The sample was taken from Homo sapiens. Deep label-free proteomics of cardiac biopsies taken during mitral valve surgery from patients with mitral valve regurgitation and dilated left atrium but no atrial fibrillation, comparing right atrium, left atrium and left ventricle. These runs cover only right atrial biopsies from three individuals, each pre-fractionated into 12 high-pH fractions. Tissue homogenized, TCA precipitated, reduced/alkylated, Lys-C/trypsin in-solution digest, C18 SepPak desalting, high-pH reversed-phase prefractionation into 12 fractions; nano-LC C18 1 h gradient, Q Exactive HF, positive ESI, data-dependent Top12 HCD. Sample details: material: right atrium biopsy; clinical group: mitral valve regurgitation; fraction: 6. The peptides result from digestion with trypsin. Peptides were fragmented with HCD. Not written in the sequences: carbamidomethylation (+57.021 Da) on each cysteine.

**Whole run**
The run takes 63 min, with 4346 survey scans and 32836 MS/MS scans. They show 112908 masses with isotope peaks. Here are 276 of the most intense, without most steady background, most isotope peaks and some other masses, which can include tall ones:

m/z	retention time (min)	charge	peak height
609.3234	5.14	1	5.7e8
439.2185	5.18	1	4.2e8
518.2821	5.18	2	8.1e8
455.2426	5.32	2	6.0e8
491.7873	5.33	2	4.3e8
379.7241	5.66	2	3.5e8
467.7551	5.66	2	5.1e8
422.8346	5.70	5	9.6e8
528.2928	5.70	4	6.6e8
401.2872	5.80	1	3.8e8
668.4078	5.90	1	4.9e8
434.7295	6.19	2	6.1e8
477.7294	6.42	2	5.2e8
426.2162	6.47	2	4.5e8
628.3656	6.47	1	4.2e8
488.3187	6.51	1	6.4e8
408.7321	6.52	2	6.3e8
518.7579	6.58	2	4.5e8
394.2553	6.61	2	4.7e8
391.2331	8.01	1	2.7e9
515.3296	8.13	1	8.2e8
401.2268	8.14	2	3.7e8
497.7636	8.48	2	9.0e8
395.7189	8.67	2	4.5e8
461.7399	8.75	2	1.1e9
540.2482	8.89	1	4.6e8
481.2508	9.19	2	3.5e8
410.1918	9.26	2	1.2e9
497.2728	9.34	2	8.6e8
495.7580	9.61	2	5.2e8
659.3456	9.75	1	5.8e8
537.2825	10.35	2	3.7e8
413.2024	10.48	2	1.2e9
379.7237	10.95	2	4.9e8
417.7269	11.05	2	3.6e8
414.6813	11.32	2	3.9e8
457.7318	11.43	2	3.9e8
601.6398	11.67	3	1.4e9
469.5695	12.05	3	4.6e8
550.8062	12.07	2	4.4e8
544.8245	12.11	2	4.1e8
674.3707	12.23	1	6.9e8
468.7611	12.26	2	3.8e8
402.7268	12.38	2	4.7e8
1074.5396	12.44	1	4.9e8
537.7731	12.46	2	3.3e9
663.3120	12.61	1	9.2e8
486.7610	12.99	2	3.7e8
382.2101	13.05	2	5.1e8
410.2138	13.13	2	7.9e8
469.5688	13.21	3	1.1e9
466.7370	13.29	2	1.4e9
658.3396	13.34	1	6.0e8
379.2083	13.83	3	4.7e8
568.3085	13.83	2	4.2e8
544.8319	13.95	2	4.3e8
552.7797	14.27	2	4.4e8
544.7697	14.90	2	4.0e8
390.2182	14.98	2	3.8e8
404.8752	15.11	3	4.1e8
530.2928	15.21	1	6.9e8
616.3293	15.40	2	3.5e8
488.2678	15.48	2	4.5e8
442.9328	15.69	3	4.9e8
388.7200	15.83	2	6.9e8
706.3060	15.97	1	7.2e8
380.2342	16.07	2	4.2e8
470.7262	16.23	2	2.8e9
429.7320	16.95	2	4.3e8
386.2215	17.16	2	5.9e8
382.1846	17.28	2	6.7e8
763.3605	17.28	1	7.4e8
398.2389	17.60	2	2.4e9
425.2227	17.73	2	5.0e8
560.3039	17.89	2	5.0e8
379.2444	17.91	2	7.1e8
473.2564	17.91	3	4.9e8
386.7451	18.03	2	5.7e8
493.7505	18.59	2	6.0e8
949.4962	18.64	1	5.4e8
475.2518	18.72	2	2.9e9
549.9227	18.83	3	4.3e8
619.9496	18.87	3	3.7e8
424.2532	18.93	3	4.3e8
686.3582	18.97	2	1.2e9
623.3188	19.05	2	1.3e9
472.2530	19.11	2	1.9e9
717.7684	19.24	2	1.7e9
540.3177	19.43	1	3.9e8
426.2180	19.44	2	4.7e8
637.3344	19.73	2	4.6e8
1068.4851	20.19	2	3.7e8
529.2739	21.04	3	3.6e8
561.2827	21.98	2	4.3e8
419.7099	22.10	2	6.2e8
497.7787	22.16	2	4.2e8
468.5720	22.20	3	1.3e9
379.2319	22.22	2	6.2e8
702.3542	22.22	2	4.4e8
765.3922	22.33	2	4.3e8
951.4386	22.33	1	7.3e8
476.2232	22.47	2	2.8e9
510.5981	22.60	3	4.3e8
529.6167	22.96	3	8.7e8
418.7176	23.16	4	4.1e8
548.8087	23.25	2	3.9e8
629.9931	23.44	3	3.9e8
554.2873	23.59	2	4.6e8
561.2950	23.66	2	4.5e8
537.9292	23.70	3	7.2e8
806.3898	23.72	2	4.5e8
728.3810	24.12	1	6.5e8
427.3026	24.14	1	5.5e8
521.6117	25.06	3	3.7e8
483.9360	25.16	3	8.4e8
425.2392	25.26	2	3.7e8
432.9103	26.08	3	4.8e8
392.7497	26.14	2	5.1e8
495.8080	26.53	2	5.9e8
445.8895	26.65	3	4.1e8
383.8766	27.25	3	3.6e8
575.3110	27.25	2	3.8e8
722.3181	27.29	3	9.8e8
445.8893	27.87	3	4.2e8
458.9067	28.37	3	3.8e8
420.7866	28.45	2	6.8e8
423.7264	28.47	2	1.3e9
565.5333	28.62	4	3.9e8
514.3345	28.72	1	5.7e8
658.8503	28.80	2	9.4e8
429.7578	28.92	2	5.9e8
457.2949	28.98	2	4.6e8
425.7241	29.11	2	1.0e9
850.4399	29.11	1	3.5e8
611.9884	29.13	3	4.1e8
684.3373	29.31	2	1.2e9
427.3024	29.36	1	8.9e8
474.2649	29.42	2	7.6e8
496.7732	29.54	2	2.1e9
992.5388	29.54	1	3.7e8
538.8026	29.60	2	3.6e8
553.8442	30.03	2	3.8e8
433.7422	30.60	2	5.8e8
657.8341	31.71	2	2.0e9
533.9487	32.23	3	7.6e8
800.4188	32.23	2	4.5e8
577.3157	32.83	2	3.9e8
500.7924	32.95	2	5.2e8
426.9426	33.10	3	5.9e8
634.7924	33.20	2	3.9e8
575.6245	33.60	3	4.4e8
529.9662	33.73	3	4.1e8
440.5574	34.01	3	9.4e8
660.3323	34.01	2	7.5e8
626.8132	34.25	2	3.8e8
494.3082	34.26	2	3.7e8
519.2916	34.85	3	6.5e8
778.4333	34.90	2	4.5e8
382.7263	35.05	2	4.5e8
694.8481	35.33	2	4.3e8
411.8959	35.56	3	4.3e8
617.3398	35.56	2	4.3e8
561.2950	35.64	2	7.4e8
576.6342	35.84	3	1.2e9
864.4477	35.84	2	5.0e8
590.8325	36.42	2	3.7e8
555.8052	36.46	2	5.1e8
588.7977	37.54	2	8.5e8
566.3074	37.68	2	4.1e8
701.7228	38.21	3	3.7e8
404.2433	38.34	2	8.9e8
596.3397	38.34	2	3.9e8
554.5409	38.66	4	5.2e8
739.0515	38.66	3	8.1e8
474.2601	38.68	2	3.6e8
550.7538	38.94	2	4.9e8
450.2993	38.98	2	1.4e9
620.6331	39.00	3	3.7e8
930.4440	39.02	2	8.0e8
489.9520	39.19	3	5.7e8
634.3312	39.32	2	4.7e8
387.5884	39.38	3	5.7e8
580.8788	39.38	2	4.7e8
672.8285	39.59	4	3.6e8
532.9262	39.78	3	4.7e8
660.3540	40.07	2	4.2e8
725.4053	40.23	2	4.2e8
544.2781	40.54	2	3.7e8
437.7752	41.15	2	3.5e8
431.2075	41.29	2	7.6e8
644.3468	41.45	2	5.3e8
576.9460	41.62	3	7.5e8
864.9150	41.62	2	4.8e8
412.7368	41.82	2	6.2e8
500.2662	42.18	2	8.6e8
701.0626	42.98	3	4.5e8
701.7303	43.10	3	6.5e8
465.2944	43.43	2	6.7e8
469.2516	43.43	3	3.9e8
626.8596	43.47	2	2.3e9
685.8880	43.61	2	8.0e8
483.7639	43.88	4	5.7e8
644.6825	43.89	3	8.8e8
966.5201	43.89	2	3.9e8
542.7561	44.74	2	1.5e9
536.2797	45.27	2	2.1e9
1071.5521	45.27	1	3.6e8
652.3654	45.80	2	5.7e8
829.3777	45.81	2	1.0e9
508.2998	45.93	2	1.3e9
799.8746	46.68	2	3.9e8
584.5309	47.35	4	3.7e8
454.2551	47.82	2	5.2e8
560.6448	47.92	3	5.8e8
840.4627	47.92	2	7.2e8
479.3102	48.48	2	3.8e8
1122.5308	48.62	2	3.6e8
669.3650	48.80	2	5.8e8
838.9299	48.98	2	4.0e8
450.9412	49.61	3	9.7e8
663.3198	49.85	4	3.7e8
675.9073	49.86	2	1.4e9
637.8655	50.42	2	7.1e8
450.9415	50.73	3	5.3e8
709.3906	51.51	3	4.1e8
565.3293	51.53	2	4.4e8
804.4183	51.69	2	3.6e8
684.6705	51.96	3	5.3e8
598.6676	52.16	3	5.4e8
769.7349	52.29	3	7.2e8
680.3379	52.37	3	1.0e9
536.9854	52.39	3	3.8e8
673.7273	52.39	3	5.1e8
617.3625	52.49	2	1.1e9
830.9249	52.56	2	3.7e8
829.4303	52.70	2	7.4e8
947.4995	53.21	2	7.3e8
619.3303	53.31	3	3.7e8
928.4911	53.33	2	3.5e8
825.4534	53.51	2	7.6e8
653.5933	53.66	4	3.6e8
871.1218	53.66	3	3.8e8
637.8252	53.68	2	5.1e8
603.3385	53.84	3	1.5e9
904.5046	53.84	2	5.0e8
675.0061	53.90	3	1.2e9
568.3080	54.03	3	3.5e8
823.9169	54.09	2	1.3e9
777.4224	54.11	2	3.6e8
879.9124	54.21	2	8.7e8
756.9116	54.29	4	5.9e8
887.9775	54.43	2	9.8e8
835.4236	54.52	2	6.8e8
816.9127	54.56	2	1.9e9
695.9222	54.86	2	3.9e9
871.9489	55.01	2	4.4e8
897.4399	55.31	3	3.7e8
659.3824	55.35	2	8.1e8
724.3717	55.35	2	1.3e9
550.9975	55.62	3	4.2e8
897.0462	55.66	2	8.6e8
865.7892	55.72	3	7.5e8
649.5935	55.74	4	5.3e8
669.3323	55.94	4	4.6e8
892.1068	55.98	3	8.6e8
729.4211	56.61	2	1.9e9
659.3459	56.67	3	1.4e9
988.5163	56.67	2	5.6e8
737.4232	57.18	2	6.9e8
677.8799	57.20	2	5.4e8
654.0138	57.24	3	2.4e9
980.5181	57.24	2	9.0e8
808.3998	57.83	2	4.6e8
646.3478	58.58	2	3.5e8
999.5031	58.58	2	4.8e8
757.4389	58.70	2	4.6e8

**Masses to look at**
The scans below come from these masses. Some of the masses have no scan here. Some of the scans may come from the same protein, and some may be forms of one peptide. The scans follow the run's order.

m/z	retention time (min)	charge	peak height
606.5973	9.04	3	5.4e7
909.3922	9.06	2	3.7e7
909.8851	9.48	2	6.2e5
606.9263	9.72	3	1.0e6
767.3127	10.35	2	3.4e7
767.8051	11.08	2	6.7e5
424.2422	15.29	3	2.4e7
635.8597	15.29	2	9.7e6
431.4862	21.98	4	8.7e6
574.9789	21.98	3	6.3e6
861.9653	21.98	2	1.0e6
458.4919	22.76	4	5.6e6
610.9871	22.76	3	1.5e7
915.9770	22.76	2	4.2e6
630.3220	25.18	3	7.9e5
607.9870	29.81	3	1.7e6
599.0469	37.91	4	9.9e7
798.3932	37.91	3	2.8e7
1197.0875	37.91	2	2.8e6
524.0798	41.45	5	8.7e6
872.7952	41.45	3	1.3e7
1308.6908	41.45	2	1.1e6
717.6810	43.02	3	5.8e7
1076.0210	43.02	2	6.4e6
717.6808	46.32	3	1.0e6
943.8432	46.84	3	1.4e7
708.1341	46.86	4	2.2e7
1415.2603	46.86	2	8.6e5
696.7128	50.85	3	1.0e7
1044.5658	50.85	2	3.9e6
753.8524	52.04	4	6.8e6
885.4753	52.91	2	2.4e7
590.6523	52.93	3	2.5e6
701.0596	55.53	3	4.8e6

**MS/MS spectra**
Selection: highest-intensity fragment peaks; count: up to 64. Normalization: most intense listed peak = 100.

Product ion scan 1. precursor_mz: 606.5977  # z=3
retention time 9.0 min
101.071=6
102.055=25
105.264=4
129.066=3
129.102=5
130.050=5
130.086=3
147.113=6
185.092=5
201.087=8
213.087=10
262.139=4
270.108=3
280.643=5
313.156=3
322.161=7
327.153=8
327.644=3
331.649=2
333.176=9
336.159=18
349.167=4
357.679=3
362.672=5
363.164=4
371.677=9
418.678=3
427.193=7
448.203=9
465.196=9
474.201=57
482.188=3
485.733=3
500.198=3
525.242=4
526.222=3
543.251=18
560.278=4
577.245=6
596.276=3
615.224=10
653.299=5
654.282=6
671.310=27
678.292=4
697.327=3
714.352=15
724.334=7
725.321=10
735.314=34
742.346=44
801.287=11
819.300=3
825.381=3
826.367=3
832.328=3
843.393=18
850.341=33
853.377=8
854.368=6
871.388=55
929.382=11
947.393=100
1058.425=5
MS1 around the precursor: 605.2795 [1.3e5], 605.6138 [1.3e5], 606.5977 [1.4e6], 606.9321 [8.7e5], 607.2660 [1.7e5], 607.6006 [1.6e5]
Assignment: QREEQAEPDGTEDADK
Est. probability: 99%
Other possibilities: none in contention
Labelled peaks:
a1 101.071
imm E 102.055
y1-H2O 129.102
y1-NH3 130.086
y1 147.113
internal PD-CO 185.092
internal AE 201.087
internal PD 213.087
y2 262.139
internal PDG 270.108
b5-H2O++ 327.153
b5-NH3++ 327.644
y3 333.176
b5++ 336.159
b6-H2O++ 362.672
b6-NH3++ 363.164
b6++ 371.677
b7-H2O++ 427.193
y4 448.203
y9-H2O++ 465.196
y9++ 474.201
internal PDGTE 500.198
b4-H2O 525.242
b4-NH3 526.222
b4 543.251
y5 577.245
internal PDGTED 615.224
b5-H2O 653.299
b5-NH3 654.282
b5 671.310
y6 678.292
a6 714.352
b6-H2O 724.334
b6-NH3 725.321
y7 735.314
b6 742.346
y8-H2O 832.328
a7 843.393
y8 850.341
b7-H2O 853.377
b7-NH3 854.368
b7 871.388
y9-H2O 929.382
y9 947.393
y10-H2O 1058.425

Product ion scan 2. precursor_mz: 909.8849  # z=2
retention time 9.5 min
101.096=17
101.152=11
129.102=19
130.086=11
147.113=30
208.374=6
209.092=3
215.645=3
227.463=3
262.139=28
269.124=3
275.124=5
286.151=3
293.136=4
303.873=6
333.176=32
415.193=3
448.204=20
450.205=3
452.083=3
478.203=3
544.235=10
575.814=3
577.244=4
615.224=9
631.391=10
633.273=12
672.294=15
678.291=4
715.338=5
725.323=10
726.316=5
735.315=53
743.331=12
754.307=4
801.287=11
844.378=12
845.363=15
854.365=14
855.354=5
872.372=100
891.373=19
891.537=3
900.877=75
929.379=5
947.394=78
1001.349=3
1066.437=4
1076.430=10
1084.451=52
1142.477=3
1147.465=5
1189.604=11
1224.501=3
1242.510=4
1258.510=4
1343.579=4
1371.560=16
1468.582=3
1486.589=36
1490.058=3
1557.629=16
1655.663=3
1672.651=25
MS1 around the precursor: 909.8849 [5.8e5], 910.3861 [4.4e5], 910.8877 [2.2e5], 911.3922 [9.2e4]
Compared with scan 1, the neutral mass is about 0.98 Da heavier. The peaks in common include scan 1's y1, y2, y3, y4, y5, y6, y7 and y9. Shifted by that mass: that scan's b4 to 544.235, b5 to 672.294, b6 to 743.331, b7 to 872.372.
Assignment: Q[Deamidated]REEQAEPDGTEDADK
Est. probability: 99%
Other possibilities: none in contention
Labelled peaks:
y1-H2O 129.102
y1-NH3 130.086
y1 147.113
y2 262.139
b2-NH3 269.124
b2 286.151
y3 333.176
b3 415.193
y4 448.204
b4 544.235
y5 577.244
internal PDGTED 615.224
b5 672.294
y6 678.291
a6 715.338
b6-H2O 725.323
y7 735.315
b6 743.331
a7 844.378
y15++ 845.363
b7-H2O 854.365
b7-NH3 855.354
b7 872.372
prec-H2O++ 900.877
y9-H2O 929.379
y9 947.394
b9-H2O 1066.437
y10 1076.430
b9 1084.451
y11 1147.465
b11-H2O 1224.501
b11 1242.510
y12-NH3 1258.510
b12 1371.560
b13-H2O 1468.582
b13 1486.589
b14 1557.629
b15 1672.651

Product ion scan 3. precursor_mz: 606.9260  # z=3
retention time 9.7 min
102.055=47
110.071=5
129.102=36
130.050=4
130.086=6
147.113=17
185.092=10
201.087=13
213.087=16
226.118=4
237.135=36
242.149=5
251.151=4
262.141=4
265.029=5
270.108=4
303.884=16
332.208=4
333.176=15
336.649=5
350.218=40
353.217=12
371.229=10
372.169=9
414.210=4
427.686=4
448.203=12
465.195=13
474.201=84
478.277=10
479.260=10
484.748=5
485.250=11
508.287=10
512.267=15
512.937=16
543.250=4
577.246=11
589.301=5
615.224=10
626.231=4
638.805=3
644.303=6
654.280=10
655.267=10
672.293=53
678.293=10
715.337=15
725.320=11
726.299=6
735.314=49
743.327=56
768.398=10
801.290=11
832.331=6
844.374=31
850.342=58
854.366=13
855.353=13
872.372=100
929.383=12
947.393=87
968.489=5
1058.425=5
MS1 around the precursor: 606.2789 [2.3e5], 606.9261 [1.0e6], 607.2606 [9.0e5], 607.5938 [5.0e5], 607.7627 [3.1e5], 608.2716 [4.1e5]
Same neutral mass as scan 2, at another charge and at about the same time. A modification may sit on another residue here, which would move the fragments between the two sites. Recurring here: that scan's y1, y2, y3, y4, y5, y6, y7 and y9.
Assignment: QREEQ[Deamidated]AEPDGTEDADK
Est. probability: 98%
Other possibilities: none in contention
Labelled peaks:
imm E 102.055
y1-H2O 129.102
y1-NH3 130.086
y1 147.113
internal PD-CO 185.092
internal Q[Deamidated]A 201.087
internal PD 213.087
y2 262.141
internal PDG 270.108
y3 333.176
b5++ 336.649
b6++ 372.169
b3 414.210
b7-H2O++ 427.686
y4 448.203
y9-H2O++ 465.195
y9++ 474.201
b4 543.250
y5 577.246
internal PDGTED 615.224
a5 644.303
b5-H2O 654.280
b5-NH3 655.267
b5 672.293
y6 678.293
a6 715.337
b6-H2O 725.320
b6-NH3 726.299
y7 735.314
b6 743.327
y8-H2O 832.331
a7 844.374
y8 850.342
b7-H2O 854.366
b7-NH3 855.353
b7 872.372
y9-H2O 929.383
y9 947.393
y10-H2O 1058.425

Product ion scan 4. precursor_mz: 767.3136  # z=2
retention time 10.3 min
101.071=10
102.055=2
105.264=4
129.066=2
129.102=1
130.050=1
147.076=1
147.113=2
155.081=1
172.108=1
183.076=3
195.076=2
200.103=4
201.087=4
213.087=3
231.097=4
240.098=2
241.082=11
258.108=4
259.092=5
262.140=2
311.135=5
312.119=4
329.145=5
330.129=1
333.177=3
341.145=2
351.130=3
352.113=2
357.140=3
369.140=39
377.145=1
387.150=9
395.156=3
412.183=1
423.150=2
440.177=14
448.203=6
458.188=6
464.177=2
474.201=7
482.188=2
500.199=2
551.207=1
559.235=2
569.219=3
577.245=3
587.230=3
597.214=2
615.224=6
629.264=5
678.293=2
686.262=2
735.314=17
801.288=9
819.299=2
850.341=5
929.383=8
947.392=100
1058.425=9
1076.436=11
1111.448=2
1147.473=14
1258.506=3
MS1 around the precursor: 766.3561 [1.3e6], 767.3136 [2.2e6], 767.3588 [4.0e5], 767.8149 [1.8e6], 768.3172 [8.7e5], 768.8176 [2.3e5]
Against scan 1, the neutral mass is about 284.16 Da lighter. Shared peaks include scan 1's y3, y4, y5, y6, y7, y8, y9 and y9++. Moved by the same mass: that scan's b4 to 259.092 (b2 here), b5 to 387.150 (b3 here), b6 to 458.188 (b4 here), b7 to 587.230 (b5 here).
Assignment: EEQAEPDGTEDADK
Est. probability: 99%
Other possibilities: none in contention
Labelled peaks:
imm Q 101.071
a1 102.055
y1-H2O 129.102
y1 147.113
internal QA-CO 172.108
internal AE-H2O 183.076
internal QA 200.103
internal AE 201.087
internal PD 213.087
a2 231.097
internal EQ-H2O 240.098
b2-H2O 241.082
internal EQ 258.108
b2 259.092
y2 262.140
internal EQA-H2O 311.135
internal EQA 329.145
y3 333.177
b3-H2O 369.140
b3 387.150
b4-H2O 440.177
y4 448.203
b4 458.188
y9++ 474.201
internal PDGTE 500.199
y5-H2O 559.235
b5-H2O 569.219
y5 577.245
b5 587.230
internal PDGTED 615.224
y12-H2O++ 629.264
y6 678.293
y7 735.314
y8 850.341
y9-H2O 929.383
y9 947.392
y10-H2O 1058.425
y10 1076.436
y11 1147.473
y12-NH3 1258.506

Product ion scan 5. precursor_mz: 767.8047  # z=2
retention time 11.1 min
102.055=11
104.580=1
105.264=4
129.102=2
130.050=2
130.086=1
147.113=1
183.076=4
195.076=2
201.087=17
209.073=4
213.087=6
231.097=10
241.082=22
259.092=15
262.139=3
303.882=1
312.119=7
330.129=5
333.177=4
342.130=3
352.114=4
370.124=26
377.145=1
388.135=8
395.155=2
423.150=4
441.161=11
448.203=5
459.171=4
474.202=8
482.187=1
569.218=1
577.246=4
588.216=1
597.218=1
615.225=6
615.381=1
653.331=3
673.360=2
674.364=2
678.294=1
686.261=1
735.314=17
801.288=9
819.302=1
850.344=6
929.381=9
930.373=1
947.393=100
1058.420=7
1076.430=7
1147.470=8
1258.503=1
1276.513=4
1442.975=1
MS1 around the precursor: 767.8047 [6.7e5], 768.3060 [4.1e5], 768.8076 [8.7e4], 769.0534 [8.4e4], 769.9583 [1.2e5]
Relative to scan 4, this peptide measures about 0.98 Da heavier. Shared peaks include that scan's y5, y6, y7, y8, y9, y9++, y10 and y11. Shifted by that mass: scan 4's b3 to 388.135, b4 to 459.171, b5 to 588.216.
Assignment: EEQ[Deamidated]AEPDGTEDADK
Est. probability: 99%
Other possibilities: none in contention
Labelled peaks:
a1 102.055
y1-H2O 129.102
y1-NH3 130.086
y1 147.113
internal Q[Deamidated]A 201.087
internal PD 213.087
a2 231.097
b2-H2O 241.082
b2 259.092
y2 262.139
internal EQ[Deamidated]A-H2O 312.119
internal EQ[Deamidated]A 330.129
y3 333.177
internal EPD 342.130
b3-H2O 370.124
b3 388.135
b4-H2O 441.161
y4 448.203
b4 459.171
y9++ 474.202
y5 577.246
b5 588.216
internal PDGTED 615.225
y6 678.294
y7 735.314
y8 850.344
y9-H2O 929.381
y9-NH3 930.373
y9 947.393
y10-H2O 1058.420
y10 1076.430
y11 1147.470
y12-H2O 1258.503
y12 1276.513

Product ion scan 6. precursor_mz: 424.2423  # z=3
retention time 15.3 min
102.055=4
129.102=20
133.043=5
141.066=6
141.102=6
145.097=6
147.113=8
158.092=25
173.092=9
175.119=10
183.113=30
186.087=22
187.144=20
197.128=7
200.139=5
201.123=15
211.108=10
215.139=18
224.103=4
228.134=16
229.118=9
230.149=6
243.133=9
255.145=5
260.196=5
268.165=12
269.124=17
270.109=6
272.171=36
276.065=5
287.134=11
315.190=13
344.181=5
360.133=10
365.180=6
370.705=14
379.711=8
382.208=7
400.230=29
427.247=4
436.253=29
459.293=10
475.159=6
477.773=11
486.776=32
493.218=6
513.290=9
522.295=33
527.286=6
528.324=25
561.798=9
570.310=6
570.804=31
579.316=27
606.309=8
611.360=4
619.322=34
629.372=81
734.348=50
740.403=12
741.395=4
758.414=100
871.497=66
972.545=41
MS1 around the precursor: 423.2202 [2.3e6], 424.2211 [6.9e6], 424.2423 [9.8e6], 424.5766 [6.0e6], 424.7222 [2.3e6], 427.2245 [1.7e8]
Assignment: INATLETKQPR
Est. probability: 99%
Other possibilities: none in contention
Labelled peaks:
imm E 102.055
internal AT-CO 145.097
y1-NH3 158.092
internal AT 173.092
y1 175.119
internal NA 186.087
internal TL-CO 187.144
internal TL-H2O 197.128
a2 200.139
b2-NH3 211.108
internal TL 215.139
b2 228.134
internal TK 230.149
internal LE 243.133
y2-NH3 255.145
internal NAT-H2O 269.124
y2 272.171
internal NAT 287.134
y5++ 315.190
internal TLE 344.181
y6-H2O++ 370.705
y6++ 379.711
b4-H2O 382.208
y3 400.230
y8-H2O++ 477.773
y8++ 486.776
y9-H2O++ 513.290
y9++ 522.295
y4 528.324
y10-H2O++ 570.310
y10-NH3++ 570.804
y10++ 579.316
y5-H2O 611.360
y5 629.372
y6-H2O 740.403
y6-NH3 741.395
y6 758.414
y8 972.545

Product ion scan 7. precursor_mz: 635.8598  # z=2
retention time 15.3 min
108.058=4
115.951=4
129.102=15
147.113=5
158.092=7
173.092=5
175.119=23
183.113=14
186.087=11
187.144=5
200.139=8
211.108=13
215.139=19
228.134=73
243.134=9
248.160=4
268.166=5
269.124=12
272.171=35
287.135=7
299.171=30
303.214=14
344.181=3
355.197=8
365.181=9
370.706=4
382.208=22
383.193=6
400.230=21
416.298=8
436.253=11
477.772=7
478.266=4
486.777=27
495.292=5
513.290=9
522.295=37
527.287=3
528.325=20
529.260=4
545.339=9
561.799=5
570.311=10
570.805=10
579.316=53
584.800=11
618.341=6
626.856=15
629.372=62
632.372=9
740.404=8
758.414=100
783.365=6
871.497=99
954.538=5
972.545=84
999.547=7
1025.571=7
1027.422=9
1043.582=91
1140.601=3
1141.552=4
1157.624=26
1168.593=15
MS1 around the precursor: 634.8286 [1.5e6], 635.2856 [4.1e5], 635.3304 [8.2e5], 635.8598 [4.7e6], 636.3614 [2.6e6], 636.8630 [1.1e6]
Same neutral mass as scan 6, in a different charge state and at about the same time. The peaks in common include that scan's y3, y4, y5, y6, y8, y8++, y9++ and y10++.
Assignment: INATLETKQPR
Est. probability: 99%
Other possibilities: none in contention
Labelled peaks:
y1-NH3 158.092
internal AT 173.092
y1 175.119
internal NA 186.087
internal TL-CO 187.144
a2 200.139
b2-NH3 211.108
internal TL 215.139
b2 228.134
internal LE 243.134
internal NAT-H2O 269.124
y2 272.171
internal NAT 287.135
b3 299.171
internal TLE 344.181
y6-H2O++ 370.706
b4-H2O 382.208
b4-NH3 383.193
y3 400.230
y8-H2O++ 477.772
y8-NH3++ 478.266
y8++ 486.777
b5-H2O 495.292
y9-H2O++ 513.290
y9++ 522.295
y4 528.325
y10-H2O++ 570.311
y10-NH3++ 570.805
y10++ 579.316
prec-H2O++ 626.856
y5 629.372
y6-H2O 740.404
y6 758.414
y8-H2O 954.538
y8 972.545
b9 999.547
y9-H2O 1025.571
y9 1043.582
y10-NH3 1140.601
y10 1157.624

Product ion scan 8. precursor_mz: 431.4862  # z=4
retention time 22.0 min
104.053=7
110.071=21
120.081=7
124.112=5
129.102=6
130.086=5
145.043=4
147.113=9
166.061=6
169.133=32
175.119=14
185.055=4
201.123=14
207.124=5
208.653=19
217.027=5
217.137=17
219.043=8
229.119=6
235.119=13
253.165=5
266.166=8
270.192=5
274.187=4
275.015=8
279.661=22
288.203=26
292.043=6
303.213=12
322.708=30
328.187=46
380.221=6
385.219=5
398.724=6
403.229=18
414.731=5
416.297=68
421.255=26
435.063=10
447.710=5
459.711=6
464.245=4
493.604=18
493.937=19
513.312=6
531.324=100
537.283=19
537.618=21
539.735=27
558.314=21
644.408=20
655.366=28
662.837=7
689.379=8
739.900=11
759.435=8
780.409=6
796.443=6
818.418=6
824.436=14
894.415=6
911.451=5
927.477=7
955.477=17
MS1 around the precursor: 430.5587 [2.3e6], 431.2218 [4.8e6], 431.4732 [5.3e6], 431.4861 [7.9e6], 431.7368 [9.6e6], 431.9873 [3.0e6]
Assignment: LMTNLRTTHPHFVR
Est. probability: 99%
Other possibilities: none in contention
Labelled peaks:
imm M 104.053
imm H 110.071
imm F 120.081
y1 175.119
a2 217.137
y2 274.187
y4++ 279.661
y5++ 328.187
y3 421.255
y12+++ 493.604
y12+++ iso1 493.937
y13+++ 537.283
y13+++ iso1 537.618
y4 558.314
y5 655.366
y11++ 689.379
y12++ 739.900

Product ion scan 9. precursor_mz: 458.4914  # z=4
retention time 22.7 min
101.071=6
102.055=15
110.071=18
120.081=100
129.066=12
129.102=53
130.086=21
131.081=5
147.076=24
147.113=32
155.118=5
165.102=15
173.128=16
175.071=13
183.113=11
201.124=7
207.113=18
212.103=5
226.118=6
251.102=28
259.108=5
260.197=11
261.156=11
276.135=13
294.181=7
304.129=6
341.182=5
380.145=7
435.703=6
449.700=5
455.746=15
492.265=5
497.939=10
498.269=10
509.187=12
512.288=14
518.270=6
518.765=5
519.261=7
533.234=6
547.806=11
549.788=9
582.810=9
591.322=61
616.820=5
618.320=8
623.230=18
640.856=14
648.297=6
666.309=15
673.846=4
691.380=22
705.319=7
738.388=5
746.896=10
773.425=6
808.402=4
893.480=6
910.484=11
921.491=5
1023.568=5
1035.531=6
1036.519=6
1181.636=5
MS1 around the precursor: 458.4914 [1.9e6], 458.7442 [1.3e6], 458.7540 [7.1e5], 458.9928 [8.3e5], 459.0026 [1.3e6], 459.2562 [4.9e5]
Assignment: SSFQTVSALHRENLNK
Est. probability: 99%
Other possibilities: none in contention
Labelled peaks:
imm Q 101.071
imm E 102.055
imm H 110.071
imm F 120.081
y1-H2O 129.102
y1-NH3 130.086
y2++ 131.081
a2 147.076
y1 147.113
internal TV-CO 173.128
b2 175.071
internal TV-H2O 183.113
internal TV 201.124
y2 261.156
internal FQ 276.135
b3-H2O 304.129
y7++ 455.746
y8++ 512.288
b5-H2O 533.234
y9++ 547.806
y10-NH3++ 582.810
y10++ 591.322
y11++ 640.856
y12++ 691.380
y13-NH3++ 746.896
y6 773.425
y7 910.484
y8 1023.568
y10 1181.636

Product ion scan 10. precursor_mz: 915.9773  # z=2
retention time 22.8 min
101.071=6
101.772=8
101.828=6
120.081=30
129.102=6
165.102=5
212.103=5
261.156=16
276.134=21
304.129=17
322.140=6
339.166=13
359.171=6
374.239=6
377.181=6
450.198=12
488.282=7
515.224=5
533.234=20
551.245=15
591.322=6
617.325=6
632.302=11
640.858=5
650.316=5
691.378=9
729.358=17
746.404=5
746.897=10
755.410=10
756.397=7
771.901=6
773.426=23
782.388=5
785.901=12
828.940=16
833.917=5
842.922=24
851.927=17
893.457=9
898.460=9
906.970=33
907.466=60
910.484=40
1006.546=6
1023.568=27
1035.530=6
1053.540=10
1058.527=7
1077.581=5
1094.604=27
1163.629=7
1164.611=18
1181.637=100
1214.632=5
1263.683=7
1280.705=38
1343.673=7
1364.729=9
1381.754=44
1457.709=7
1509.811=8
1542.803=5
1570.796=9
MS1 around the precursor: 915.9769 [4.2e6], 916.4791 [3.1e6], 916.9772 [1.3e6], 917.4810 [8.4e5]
Same neutral mass as scan 9, at another charge and at about the same time. Shared peaks include scan 9's y2, y6, y7, y8, y10, y10++, y11++ and y12++.
Assignment: SSFQTVSALHRENLNK
Est. probability: 99%
Other possibilities: none in contention
Labelled peaks:
imm Q 101.071
imm F 120.081
y1-H2O 129.102
y2 261.156
internal FQ 276.134
b3-H2O 304.129
b3 322.140
internal FQT-H2O 359.171
y3 374.239
internal FQT 377.181
b4 450.198
y4 488.282
b5-H2O 533.234
b5 551.245
y10++ 591.322
y5 617.325
b6-H2O 632.302
y11++ 640.858
b6 650.316
y12++ 691.378
b13++ 729.358
y13-H2O++ 746.404
y13-NH3++ 746.897
y13++ 755.410
y6-NH3 756.397
y6 773.426
b14++ 785.901
y14++ 828.940
b15-H2O++ 833.917
b15++ 842.922
y7-NH3 893.457
prec-H2O++ 906.970
prec-NH3++ 907.466
y7 910.484
y8-NH3 1006.546
y8 1023.568
b10 1058.527
y9-NH3 1077.581
y9 1094.604
y10-H2O 1163.629
y10-NH3 1164.611
y10 1181.637
b11 1214.632
y11-NH3 1263.683
y11 1280.705
b12 1343.673
y12-NH3 1364.729
y12 1381.754
b13 1457.709
y13 1509.811
a14 1542.803
b14 1570.796

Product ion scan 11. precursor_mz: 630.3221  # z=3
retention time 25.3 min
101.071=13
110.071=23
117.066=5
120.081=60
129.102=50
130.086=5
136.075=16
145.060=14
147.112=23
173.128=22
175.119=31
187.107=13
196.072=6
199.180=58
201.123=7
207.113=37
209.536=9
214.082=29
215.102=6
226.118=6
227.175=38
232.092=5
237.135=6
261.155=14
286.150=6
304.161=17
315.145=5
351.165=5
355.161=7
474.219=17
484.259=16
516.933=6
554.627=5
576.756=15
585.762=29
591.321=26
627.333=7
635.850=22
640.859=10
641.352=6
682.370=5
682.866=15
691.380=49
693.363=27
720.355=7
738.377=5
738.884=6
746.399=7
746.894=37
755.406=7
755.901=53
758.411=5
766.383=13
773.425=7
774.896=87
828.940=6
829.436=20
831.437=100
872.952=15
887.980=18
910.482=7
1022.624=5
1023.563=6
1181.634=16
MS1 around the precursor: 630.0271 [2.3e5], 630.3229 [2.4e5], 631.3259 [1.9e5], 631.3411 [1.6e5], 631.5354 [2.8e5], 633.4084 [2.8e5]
Against scan 10, this peptide measures about 58.00 Da heavier. The peaks in common include that scan's y2, y6, y7, y8, y10, y10++, y11++ and y12++.
Assignment: GSSFQ[Deamidated]TVSALHRENLNK
Est. probability: 99%
Other possibilities: none in contention
Labelled peaks:
imm H 110.071
a2 117.066
imm F 120.081
y1-H2O 129.102
y1-NH3 130.086
b2 145.060
y1 147.112
b3-H2O 214.082
b3 232.092
y2 261.155
y10++ 591.321
y11++ 640.859
y12-H2O++ 682.370
y12-NH3++ 682.866
y12++ 691.380
y13-H2O++ 746.894
y13++ 755.901
y6 773.425
y14++ 829.436
y15++ 872.952
y7 910.482
y8 1023.563
y10 1181.634

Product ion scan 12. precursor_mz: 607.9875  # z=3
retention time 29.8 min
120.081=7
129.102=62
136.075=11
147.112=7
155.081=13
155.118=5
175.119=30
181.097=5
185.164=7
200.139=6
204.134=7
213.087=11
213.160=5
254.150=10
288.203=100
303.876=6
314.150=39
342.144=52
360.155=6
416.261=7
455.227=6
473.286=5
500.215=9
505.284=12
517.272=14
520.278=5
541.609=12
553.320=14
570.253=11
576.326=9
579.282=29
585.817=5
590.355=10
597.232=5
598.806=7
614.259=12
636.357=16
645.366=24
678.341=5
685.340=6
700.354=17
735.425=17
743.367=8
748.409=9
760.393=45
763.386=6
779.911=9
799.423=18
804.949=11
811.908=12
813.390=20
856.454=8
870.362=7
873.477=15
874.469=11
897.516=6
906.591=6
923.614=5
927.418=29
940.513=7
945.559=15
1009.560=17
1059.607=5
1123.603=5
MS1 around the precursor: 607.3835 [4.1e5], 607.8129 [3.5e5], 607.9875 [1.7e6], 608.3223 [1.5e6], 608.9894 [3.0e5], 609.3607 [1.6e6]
Assignment: KAPGVMDNPLVM[Oxidation]HQLR
Est. probability: 99%
Other possibilities: none in contention
Labelled peaks:
y1 175.119
b2 200.139
internal PGV 254.150
y2 288.203
y3 416.261
y8-CH4SO++ 473.286
internal PGVMD 500.215
y8++ 505.284
y14+++ 541.609
y4 553.320
internal PGVMDN 614.259
y5-CH4SO 636.357
y11++ 685.340
y5 700.354
y6-CH4SO 735.425
y13++ 763.386
y14-CH4SO++ 779.911
y6 799.423
y14++ 811.908
b8 813.390
y8-CH4SO 945.559
y8 1009.560
y9-CH4SO 1059.607
y9 1123.603

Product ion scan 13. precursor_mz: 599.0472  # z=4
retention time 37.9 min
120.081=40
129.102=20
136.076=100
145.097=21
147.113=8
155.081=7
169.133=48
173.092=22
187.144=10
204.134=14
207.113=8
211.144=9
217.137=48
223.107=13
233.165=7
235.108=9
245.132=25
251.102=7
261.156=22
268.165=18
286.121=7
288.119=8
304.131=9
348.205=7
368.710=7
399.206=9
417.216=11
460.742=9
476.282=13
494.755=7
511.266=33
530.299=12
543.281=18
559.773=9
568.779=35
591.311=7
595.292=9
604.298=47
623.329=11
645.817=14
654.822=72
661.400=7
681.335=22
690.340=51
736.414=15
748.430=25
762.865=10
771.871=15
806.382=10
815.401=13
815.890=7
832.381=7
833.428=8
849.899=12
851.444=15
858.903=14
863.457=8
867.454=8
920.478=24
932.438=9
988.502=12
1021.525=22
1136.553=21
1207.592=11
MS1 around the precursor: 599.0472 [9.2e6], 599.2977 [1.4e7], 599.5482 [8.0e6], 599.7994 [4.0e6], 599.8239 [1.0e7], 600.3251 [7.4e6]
Assignment: LMATLFSSYATADTGDSGKSKGGK
Est. probability: 99%
Other possibilities: none in contention
Labelled peaks:
imm F 120.081
y1-H2O 129.102
imm Y 136.076
internal AT-CO 145.097
y1 147.113
internal AT-H2O 155.081
internal AT 173.092
y2 204.134
internal FS-CO 207.113
a2 217.137
internal SY-CO 223.107
internal FS 235.108
b2 245.132
internal SY 251.102
y3 261.156
internal MAT-H2O 286.121
internal TAD 288.119
internal MAT 304.131
b4-H2O 399.206
b4 417.216
y10++ 460.742
y5 476.282
y11++ 511.266
b5 530.299
y12-H2O++ 559.773
y12++ 568.779
y13-H2O++ 595.292
y13++ 604.298
y14-H2O++ 645.817
y14++ 654.822
y7 661.400
y15-H2O++ 681.335
y15++ 690.340
y8 748.430
y16-H2O++ 762.865
y16++ 771.871
y17-H2O++ 806.382
b8-H2O 833.428
y18-H2O++ 849.899
y18++ 858.903
y9 863.457
y10 920.478
y19++ 932.438
y11 1021.525
y12 1136.553
y13 1207.592

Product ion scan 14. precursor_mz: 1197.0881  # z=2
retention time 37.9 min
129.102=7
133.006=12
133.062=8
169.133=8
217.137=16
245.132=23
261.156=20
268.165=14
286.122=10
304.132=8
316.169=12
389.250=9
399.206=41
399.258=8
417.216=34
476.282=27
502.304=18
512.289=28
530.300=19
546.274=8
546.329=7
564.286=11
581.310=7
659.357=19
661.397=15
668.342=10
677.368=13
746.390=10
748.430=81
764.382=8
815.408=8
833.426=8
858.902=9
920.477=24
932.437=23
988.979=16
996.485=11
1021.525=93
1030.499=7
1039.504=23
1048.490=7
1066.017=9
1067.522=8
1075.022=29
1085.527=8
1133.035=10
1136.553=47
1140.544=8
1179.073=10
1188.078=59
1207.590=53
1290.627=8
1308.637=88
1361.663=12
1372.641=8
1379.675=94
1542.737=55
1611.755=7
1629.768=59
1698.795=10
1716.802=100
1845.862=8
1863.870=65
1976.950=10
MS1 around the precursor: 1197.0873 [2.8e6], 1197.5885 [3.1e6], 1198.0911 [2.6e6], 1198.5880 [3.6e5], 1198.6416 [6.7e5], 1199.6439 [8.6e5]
Same neutral mass as scan 13, in a different charge state and at about the same time. Shared peaks include scan 13's y7, y8, y10, y11, y12, y13, y18++ and y19++.
Assignment: LMATLFSSYATADTGDSGKSKGGK
Est. probability: 99%
Other possibilities: none in contention
Labelled peaks:
y1-H2O 129.102
a2 217.137
b2 245.132
y3 261.156
internal MAT-H2O 286.122
internal MAT 304.132
b3 316.169
y4 389.250
b4-H2O 399.206
b4 417.216
y5 476.282
a5 502.304
b5-H2O 512.289
b5 530.300
b6-H2O 659.357
y7 661.397
b6 677.368
b7-H2O 746.390
y8 748.430
b8-H2O 833.426
y18++ 858.902
y10 920.477
y19++ 932.437
y20++ 988.979
b9-H2O 996.485
y11 1021.525
y21-H2O++ 1030.499
y21++ 1039.504
y22-H2O++ 1066.017
b10-H2O 1067.522
y22++ 1075.022
b10 1085.527
y12 1136.553
y23++ 1140.544
prec-H2O++ 1188.078
y13 1207.590
y14-H2O 1290.627
y14 1308.637
y15-H2O 1361.663
b13 1372.641
y15 1379.675
y16 1542.737
y17-H2O 1611.755
y17 1629.768
y18-H2O 1698.795
y18 1716.802
y19-H2O 1845.862
y19 1863.870
y20 1976.950

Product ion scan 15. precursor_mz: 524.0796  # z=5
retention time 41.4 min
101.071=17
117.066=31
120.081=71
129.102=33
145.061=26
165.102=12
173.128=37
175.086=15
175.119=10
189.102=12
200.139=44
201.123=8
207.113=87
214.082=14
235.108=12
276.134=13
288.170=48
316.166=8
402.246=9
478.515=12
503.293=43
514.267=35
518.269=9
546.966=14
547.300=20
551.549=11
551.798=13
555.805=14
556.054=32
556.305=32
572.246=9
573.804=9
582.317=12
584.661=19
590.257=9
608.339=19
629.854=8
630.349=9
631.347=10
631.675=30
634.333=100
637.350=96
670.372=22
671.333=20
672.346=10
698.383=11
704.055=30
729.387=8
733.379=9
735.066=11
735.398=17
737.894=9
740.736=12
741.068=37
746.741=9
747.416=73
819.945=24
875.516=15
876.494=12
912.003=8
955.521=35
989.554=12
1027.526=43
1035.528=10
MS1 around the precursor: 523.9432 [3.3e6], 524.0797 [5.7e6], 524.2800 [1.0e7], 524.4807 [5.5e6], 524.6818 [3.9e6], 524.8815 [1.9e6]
Assignment: GSSFQTVSALHRENLNKLMTNLR
Est. probability: 99%
Other possibilities: none in contention
Labelled peaks:
imm Q 101.071
a2 117.066
imm F 120.081
b2 145.061
internal TV-CO 173.128
y1 175.119
internal TV 201.123
internal SF-CO 207.113
b3-H2O 214.082
internal SF 235.108
internal FQ 276.134
y3 402.246
y4 503.293
y13+++ 546.966
y13+++ iso1 547.300
y14+++ 584.661
b6-H2O 590.257
y15+++ 608.339
y5 634.333
y16+++ 637.350
y17+++ 670.372
y18+++ 704.055
y19+++ 746.741
y6 747.416
y13++ 819.945
y7 875.516
y14++ 876.494
y15++ 912.003
y16++ 955.521
y8 989.554

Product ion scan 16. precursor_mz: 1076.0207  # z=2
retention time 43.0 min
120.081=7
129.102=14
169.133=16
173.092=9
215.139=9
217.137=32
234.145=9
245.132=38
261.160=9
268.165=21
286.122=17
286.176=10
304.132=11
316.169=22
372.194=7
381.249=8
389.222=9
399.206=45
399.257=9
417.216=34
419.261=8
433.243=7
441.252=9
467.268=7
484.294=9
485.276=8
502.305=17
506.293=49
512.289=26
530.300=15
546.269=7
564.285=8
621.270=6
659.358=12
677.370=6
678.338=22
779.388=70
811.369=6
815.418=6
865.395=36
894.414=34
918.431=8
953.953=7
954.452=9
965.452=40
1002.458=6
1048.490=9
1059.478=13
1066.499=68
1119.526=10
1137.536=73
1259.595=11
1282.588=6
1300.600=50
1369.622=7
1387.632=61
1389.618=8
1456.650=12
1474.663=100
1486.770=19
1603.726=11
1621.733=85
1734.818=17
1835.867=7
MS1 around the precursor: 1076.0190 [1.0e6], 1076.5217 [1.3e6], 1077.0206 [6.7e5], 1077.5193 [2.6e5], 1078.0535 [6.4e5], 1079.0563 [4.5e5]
Relative to scan 13, this peptide measures about 242.13 Da lighter. Shared peaks include scan 13's b2, b4 and b5. Moved by the same mass: that scan's y5 to 234.145 (y2 here), y7 to 419.261 (y4 here), y8 to 506.293 (y5 here), y10 to 678.338 (y7 here), y11 to 779.388 (y8 here).
Assignment: LMATLFSSYATADTGDSGKSK
Est. probability: 99%
Other possibilities: none in contention
Labelled peaks:
imm F 120.081
y1-H2O 129.102
internal AT 173.092
internal TL 215.139
a2 217.137
y2 234.145
b2 245.132
internal LF 261.160
internal ATL-H2O 268.165
internal MAT-H2O 286.122
internal ATL 286.176
internal MAT 304.132
b3 316.169
a4 389.222
b4-H2O 399.206
b4 417.216
y4 419.261
internal ATLF 433.243
a5 502.305
y5 506.293
b5-H2O 512.289
b5 530.300
b6-H2O 659.358
b6 677.370
y7 678.338
y8 779.388
y16++ 811.369
y9 894.414
y18++ 918.431
y19++ 953.953
y19++ iso1 954.452
y10 965.452
y11-H2O 1048.490
y11 1066.499
y12-H2O 1119.526
y12 1137.536
y13-H2O 1282.588
y13 1300.600
y14-H2O 1369.622
y14 1387.632
y15-H2O 1456.650
y15 1474.663
y16-H2O 1603.726
y16 1621.733
y17 1734.818
y18 1835.867

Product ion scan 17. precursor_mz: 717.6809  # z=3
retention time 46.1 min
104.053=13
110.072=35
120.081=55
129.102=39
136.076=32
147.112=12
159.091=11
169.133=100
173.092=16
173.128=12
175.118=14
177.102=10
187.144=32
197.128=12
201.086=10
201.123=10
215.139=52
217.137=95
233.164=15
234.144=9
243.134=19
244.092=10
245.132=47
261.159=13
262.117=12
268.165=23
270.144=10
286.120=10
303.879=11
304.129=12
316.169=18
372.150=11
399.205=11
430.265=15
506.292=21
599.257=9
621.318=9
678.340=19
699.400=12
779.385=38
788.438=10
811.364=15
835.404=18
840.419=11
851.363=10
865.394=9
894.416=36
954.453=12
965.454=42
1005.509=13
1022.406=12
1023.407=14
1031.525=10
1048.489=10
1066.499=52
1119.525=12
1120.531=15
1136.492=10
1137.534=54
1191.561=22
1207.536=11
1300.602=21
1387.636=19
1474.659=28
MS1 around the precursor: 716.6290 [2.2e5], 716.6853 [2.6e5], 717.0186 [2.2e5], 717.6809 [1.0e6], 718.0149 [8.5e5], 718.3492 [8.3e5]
Same neutral mass as scan 16, at another charge, but 3 min later. Recurring here: that scan's y9, y10, y11, y12, y13, y14, y15 and y16++.
Assignment: LMATLFSSYATADTGDSGKSK
Est. probability: 99%
Other possibilities: none in contention
Labelled peaks:
imm M 104.053
imm F 120.081
y1-H2O 129.102
imm Y 136.076
y1 147.112
internal AT 173.092
internal TL-CO 187.144
internal TL-H2O 197.128
internal TL 215.139
a2 217.137
internal LF-CO 233.164
y2 234.144
b2 245.132
internal LF 261.159
internal MAT-H2O 286.120
internal MAT 304.129
b3 316.169
b4-H2O 399.205
y5 506.292
y6 621.318
y7 678.340
y8 779.385
y16++ 811.364
y9 894.416
y10 965.454
y11-H2O 1048.489
y11 1066.499
y12-H2O 1119.525
y12-H2O iso1 1120.531
y12 1137.534
y13 1300.602
y14 1387.636
y15 1474.659

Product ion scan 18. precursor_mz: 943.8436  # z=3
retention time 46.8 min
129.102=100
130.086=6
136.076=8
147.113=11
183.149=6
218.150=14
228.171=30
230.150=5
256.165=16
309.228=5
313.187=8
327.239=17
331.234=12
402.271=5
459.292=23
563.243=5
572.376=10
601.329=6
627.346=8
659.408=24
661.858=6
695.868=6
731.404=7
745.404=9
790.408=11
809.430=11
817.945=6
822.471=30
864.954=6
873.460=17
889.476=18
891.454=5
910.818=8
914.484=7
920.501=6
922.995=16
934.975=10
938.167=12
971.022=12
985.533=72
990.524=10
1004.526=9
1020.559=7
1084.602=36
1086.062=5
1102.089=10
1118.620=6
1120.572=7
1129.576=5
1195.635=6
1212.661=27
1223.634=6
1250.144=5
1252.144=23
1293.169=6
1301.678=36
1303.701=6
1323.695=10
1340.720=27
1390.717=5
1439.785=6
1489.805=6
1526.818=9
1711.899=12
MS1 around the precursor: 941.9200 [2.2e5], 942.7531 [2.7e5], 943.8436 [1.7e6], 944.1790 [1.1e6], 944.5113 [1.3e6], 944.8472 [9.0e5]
Assignment: VKVGNEYVTKGQSVQQVYYSIGALAK
Est. probability: 99%
Other possibilities: none in contention
Labelled peaks:
y1-H2O 129.102
y1-NH3 130.086
imm Y 136.076
y1 147.113
y2 218.150
b2 228.171
y5++ 230.150
internal ALA 256.165
b3-H2O 309.228
internal GALA 313.187
b3 327.239
y3 331.234
y4 402.271
y5 459.292
y6 572.376
b6 627.346
y7 659.408
y12-H2O++ 661.858
b13++ 695.868
b14++ 745.404
b7 790.408
b15++ 809.430
y8 822.471
b16-NH3++ 864.954
b16++ 873.460
b8 889.476
y25+++ 910.818
b17-NH3++ 914.484
y17++ 920.501
b17++ 922.995
prec-NH3+++ 938.167
y18++ 971.022
y9 985.533
b9 990.524
b18++ 1004.526
y19++ 1020.559
y10 1084.602
b19++ 1086.062
y20++ 1102.089
b10 1118.620
b20-H2O++ 1120.572
b20++ 1129.576
y11-NH3 1195.635
y11 1212.661
y22++ 1223.634
b23++ 1250.144
y23++ 1252.144
y24-NH3++ 1293.169
y24++ 1301.678
b12 1303.701
y12-NH3 1323.695
y12 1340.720
y13 1439.785
b14 1489.805
y14 1526.818
y16 1711.899

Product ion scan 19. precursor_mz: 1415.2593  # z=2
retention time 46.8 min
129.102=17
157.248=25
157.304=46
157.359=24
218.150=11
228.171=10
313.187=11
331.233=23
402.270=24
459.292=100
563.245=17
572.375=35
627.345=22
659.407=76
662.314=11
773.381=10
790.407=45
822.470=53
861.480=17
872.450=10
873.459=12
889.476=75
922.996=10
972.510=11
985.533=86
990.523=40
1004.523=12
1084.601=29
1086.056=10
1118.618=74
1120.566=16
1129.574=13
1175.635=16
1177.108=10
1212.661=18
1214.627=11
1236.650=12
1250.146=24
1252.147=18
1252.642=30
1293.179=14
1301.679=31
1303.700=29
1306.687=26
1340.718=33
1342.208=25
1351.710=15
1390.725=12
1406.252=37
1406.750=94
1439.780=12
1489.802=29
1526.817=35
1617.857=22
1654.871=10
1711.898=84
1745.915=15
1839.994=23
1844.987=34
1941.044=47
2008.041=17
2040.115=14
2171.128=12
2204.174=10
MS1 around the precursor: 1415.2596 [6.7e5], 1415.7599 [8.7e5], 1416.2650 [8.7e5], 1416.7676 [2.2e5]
The same neutral mass as scan 18, in a different charge state and at about the same time. The peaks in common include scan 18's y10, y11, y12, y13, y14, y16, y23++ and y24++.
Assignment: VKVGNEYVTKGQSVQQVYYSIGALAK
Est. probability: 99%
Other possibilities: none in contention
Labelled peaks:
y1-H2O 129.102
y2 218.150
b2 228.171
internal GALA 313.187
y3 331.233
y4 402.270
y5 459.292
y6 572.375
b6 627.345
y7 659.407
b7-NH3 773.381
b7 790.407
y8 822.470
a8 861.480
b8-NH3 872.450
b16++ 873.459
b8 889.476
b17++ 922.996
b9-H2O 972.510
y9 985.533
b9 990.523
b18++ 1004.523
y10 1084.601
b19++ 1086.056
b10 1118.618
b20-H2O++ 1120.566
b20++ 1129.574
b11 1175.635
b21-H2O++ 1177.108
y11 1212.661
b22++ 1214.627
b23++ 1250.146
y23++ 1252.147
y23++ iso1 1252.642
y24++ 1301.679
b12 1303.700
b24++ 1306.687
y12 1340.718
b25++ 1342.208
b13 1390.725
prec-H2O++ 1406.252
prec-NH3++ 1406.750
y13 1439.780
b14 1489.802
y14 1526.817
b15 1617.857
y15 1654.871
y16 1711.898
b16 1745.915
y17 1839.994
b17 1844.987
y18 1941.044
b18 2008.041
y19 2040.115

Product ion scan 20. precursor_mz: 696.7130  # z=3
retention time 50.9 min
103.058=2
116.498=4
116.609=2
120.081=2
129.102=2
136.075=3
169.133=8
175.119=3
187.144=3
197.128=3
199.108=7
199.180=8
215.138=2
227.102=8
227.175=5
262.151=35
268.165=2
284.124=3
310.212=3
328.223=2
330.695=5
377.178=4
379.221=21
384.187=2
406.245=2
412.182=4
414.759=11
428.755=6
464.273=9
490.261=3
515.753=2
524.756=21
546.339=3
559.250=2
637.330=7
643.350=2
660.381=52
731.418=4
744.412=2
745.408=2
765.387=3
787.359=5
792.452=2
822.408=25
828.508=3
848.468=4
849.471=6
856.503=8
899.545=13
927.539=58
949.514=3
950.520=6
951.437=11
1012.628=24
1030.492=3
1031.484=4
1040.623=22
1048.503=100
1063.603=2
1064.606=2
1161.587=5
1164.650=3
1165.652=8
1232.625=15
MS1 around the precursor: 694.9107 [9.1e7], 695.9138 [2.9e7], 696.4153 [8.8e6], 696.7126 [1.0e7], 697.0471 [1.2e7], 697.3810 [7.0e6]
Assignment: YRILNPVAIPEGQFIDSR
Est. probability: 99%
Other possibilities: none in contention
Labelled peaks:
imm F 120.081
imm Y 136.075
internal PV-CO 169.133
y1 175.119
internal PV 197.128
internal PE-CO 199.108
internal IL-CO 199.180
internal PE 227.102
internal IL 227.175
y2 262.151
internal PVA 268.165
internal PEG 284.124
b5++ 330.695
y3 377.178
b6++ 379.221
internal PEGQ 412.182
b7++ 428.755
b8++ 464.273
y4 490.261
y9-H2O++ 515.753
y9++ 524.756
b4 546.339
internal PEGQF 559.250
y5 637.330
b5-NH3 643.350
b5 660.381
y6 765.387
y7 822.408
a7 828.508
b7 856.503
a8 899.545
b8 927.539
a9 1012.628
y9-H2O 1030.492
y9-NH3 1031.484
b9 1040.623
y9 1048.503
y10 1161.587
y11 1232.625

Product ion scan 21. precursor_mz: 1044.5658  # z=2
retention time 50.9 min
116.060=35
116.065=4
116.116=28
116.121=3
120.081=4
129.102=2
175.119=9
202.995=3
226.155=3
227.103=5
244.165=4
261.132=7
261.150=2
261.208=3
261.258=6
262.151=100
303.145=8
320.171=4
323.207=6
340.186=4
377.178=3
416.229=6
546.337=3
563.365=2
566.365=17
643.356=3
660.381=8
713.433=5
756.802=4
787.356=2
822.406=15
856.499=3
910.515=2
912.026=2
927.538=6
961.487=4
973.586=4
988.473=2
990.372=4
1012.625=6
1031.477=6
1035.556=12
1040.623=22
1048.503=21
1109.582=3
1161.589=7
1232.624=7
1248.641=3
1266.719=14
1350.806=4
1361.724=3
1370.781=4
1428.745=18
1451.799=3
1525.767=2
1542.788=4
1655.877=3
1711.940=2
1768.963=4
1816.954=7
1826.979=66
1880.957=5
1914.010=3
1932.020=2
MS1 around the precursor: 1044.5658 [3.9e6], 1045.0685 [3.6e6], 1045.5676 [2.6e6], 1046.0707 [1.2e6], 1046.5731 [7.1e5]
The same neutral mass as scan 20, at another charge and at about the same time. Shared peaks include scan 20's b9, y1, y2, y3, y7, y9, y10 and y11.
Assignment: YRILNPVAIPEGQFIDSR
Est. probability: 99%
Other possibilities: none in contention
Labelled peaks:
imm F 120.081
y1 175.119
internal PE 227.103
y2 262.151
b2-NH3 303.145
b2 320.171
internal IPE 340.186
y3 377.178
b3-NH3 416.229
b4 546.337
b5-NH3 643.356
b5 660.381
y7 822.406
b7 856.499
b8-NH3 910.515
b8 927.538
a9 1012.625
y9-NH3 1031.477
prec-H2O++ 1035.556
b9 1040.623
y9 1048.503
y10 1161.589
y11 1232.624
b11 1266.719
y13 1428.745
b13 1451.799
y14-NH3 1525.767
y14 1542.788
y15 1655.877
b15 1711.940
y16 1768.963
b16 1826.979
b17 1914.010

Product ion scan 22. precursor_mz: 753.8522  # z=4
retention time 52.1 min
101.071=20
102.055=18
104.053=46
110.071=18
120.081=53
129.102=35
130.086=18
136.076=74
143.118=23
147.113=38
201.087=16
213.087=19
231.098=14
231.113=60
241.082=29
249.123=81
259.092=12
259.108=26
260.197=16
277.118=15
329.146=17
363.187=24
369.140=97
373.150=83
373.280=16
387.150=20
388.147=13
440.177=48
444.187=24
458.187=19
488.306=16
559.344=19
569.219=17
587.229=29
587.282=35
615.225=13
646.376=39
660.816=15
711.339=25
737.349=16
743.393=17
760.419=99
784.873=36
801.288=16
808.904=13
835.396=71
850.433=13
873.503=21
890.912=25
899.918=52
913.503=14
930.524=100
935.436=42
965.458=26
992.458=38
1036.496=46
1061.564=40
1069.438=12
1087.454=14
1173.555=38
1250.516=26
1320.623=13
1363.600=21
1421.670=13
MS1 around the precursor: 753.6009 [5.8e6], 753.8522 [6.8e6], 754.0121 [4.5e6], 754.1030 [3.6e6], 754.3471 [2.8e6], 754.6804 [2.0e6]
Assignment: EEQAEPDGTEDADKSAYLMGLNSADLLK picked at isotope +2
Est. probability: 99%
Other possibilities: none in contention
Labelled peaks:
imm Q 101.071
a1 102.055
imm M 104.053
y1-H2O 129.102
y1-NH3 130.086
imm Y 136.076
y1 147.113
internal AE 201.087
internal PD 213.087
a2 231.098
b2-H2O 241.082
b2 259.092
y2 260.197
internal EQA 329.146
b3-H2O 369.140
y3 373.280
b3 387.150
internal NSAD 388.147
b4-H2O 440.177
b4 458.187
y4 488.306
y5 559.344
b5-H2O 569.219
b5 587.229
internal PDGTED 615.225
y6 646.376
y7-NH3 743.393
y7 760.419
y8 873.503
y9-NH3 913.503
y9 930.524
y10 1061.564
b20++ 1069.438

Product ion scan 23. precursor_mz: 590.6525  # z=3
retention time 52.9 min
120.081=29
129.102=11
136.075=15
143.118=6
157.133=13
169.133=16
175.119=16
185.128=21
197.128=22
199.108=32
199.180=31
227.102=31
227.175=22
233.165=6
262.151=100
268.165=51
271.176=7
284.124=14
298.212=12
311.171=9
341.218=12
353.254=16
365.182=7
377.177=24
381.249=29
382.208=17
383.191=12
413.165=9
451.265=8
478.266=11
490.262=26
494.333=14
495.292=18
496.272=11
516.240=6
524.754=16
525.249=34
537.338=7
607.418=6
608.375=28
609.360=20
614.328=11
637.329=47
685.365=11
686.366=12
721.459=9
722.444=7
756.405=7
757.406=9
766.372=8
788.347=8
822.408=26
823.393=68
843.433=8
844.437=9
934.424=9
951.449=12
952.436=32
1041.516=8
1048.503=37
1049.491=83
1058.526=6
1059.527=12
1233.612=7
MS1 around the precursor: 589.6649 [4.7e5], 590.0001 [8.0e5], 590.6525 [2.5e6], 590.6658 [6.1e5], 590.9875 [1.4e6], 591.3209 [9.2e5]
Compared with scan 21, the neutral mass is about 318.18 Da lighter. Recurring here: scan 21's y1, y2 and y3.
Assignment: ILNPVAIPEGQ[Deamidated]FIDSR
Est. probability: 99%
Other possibilities: none in contention
Labelled peaks:
imm F 120.081
internal AI-CO 157.133
internal PV-CO 169.133
y1 175.119
internal AI 185.128
internal PV 197.128
internal PE-CO 199.108
a2 199.180
internal PE 227.102
b2 227.175
y2 262.151
internal PVA 268.165
internal PEG 284.124
internal NPV 311.171
b3 341.218
y3 377.177
internal PVAI 381.249
internal NPVA 382.208
internal PEGQ[Deamidated] 413.165
y4 490.262
y9-H2O++ 516.240
y9++ 525.249
b5 537.338
b6 608.375
y5 637.329
b7 721.459
y6 766.372
y7 823.393
y8-H2O 934.424
y8 952.436
y9 1049.491
y11 1233.612

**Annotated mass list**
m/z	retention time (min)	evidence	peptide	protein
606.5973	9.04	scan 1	QREEQAEPDGTEDADK	MYH6
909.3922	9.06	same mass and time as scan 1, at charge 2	QREEQAEPDGTEDADK	MYH6
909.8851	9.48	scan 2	Q[Deamidated]REEQAEPDGTEDADK	MYH6
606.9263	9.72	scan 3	QREEQ[Deamidated]AEPDGTEDADK	MYH6
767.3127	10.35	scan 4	EEQAEPDGTEDADK	MYH6
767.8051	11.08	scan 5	EEQ[Deamidated]AEPDGTEDADK	MYH6
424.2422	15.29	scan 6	INATLETKQPR	MYH6 (or a close relative)
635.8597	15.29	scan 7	INATLETKQPR	MYH6 (or a close relative)
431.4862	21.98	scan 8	LMTNLRTTHPHFVR	MYH6
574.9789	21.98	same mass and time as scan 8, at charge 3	LMTNLRTTHPHFVR	MYH6
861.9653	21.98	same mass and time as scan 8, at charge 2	LMTNLRTTHPHFVR	MYH6
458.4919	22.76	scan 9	SSFQTVSALHRENLNK	MYH6 (or a close relative)
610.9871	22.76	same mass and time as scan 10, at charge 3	SSFQTVSALHRENLNK	MYH6 (or a close relative)
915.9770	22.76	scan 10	SSFQTVSALHRENLNK	MYH6 (or a close relative)
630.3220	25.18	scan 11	GSSFQ[Deamidated]TVSALHRENLNK	MYH6 (or a close relative)
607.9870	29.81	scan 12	KAPGVMDNPLVM[Oxidation]HQLR	MYH6
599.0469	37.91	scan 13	LMATLFSSYATADTGDSGKSKGGK	MYH6
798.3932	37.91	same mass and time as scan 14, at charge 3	LMATLFSSYATADTGDSGKSKGGK	MYH6
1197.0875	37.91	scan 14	LMATLFSSYATADTGDSGKSKGGK	MYH6
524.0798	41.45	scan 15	GSSFQTVSALHRENLNKLMTNLR	MYH6 (or a close relative)
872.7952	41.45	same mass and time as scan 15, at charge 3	GSSFQTVSALHRENLNKLMTNLR	MYH6 (or a close relative)
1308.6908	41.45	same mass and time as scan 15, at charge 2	GSSFQTVSALHRENLNKLMTNLR	MYH6 (or a close relative)
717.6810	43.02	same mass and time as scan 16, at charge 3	LMATLFSSYATADTGDSGKSK	MYH6
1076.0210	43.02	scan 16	LMATLFSSYATADTGDSGKSK	MYH6
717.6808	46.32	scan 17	LMATLFSSYATADTGDSGKSK	MYH6
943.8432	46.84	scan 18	VKVGNEYVTKGQSVQQVYYSIGALAK	MYH6
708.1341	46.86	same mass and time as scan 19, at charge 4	VKVGNEYVTKGQSVQQVYYSIGALAK	MYH6
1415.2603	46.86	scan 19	VKVGNEYVTKGQSVQQVYYSIGALAK	MYH6
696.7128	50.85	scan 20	YRILNPVAIPEGQFIDSR	MYH6
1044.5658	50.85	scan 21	YRILNPVAIPEGQFIDSR	MYH6
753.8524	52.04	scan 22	EEQAEPDGTEDADKSAYLMGLNSADLLK picked at isotope +2	MYH6
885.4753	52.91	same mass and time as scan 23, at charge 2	ILNPVAIPEGQ[Deamidated]FIDSR	MYH6
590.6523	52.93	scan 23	ILNPVAIPEGQ[Deamidated]FIDSR	MYH6
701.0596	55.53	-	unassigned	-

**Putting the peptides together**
- Scans 1, 2, 3, 4, 5, 6, 7, 8, 9, 10, 11, 12, 13, 14, 15, 16, 17, 18, 19, 20, 21, 22 and 23: 14 peptides of Myosin-6 (MYH6, P13533). These scans cover residues 369-398, 405-430, 444-454, 617-640, 643-673, 681-696 and 724-741 of its 1939 residues. 4 of the peptides could also come from a close relative.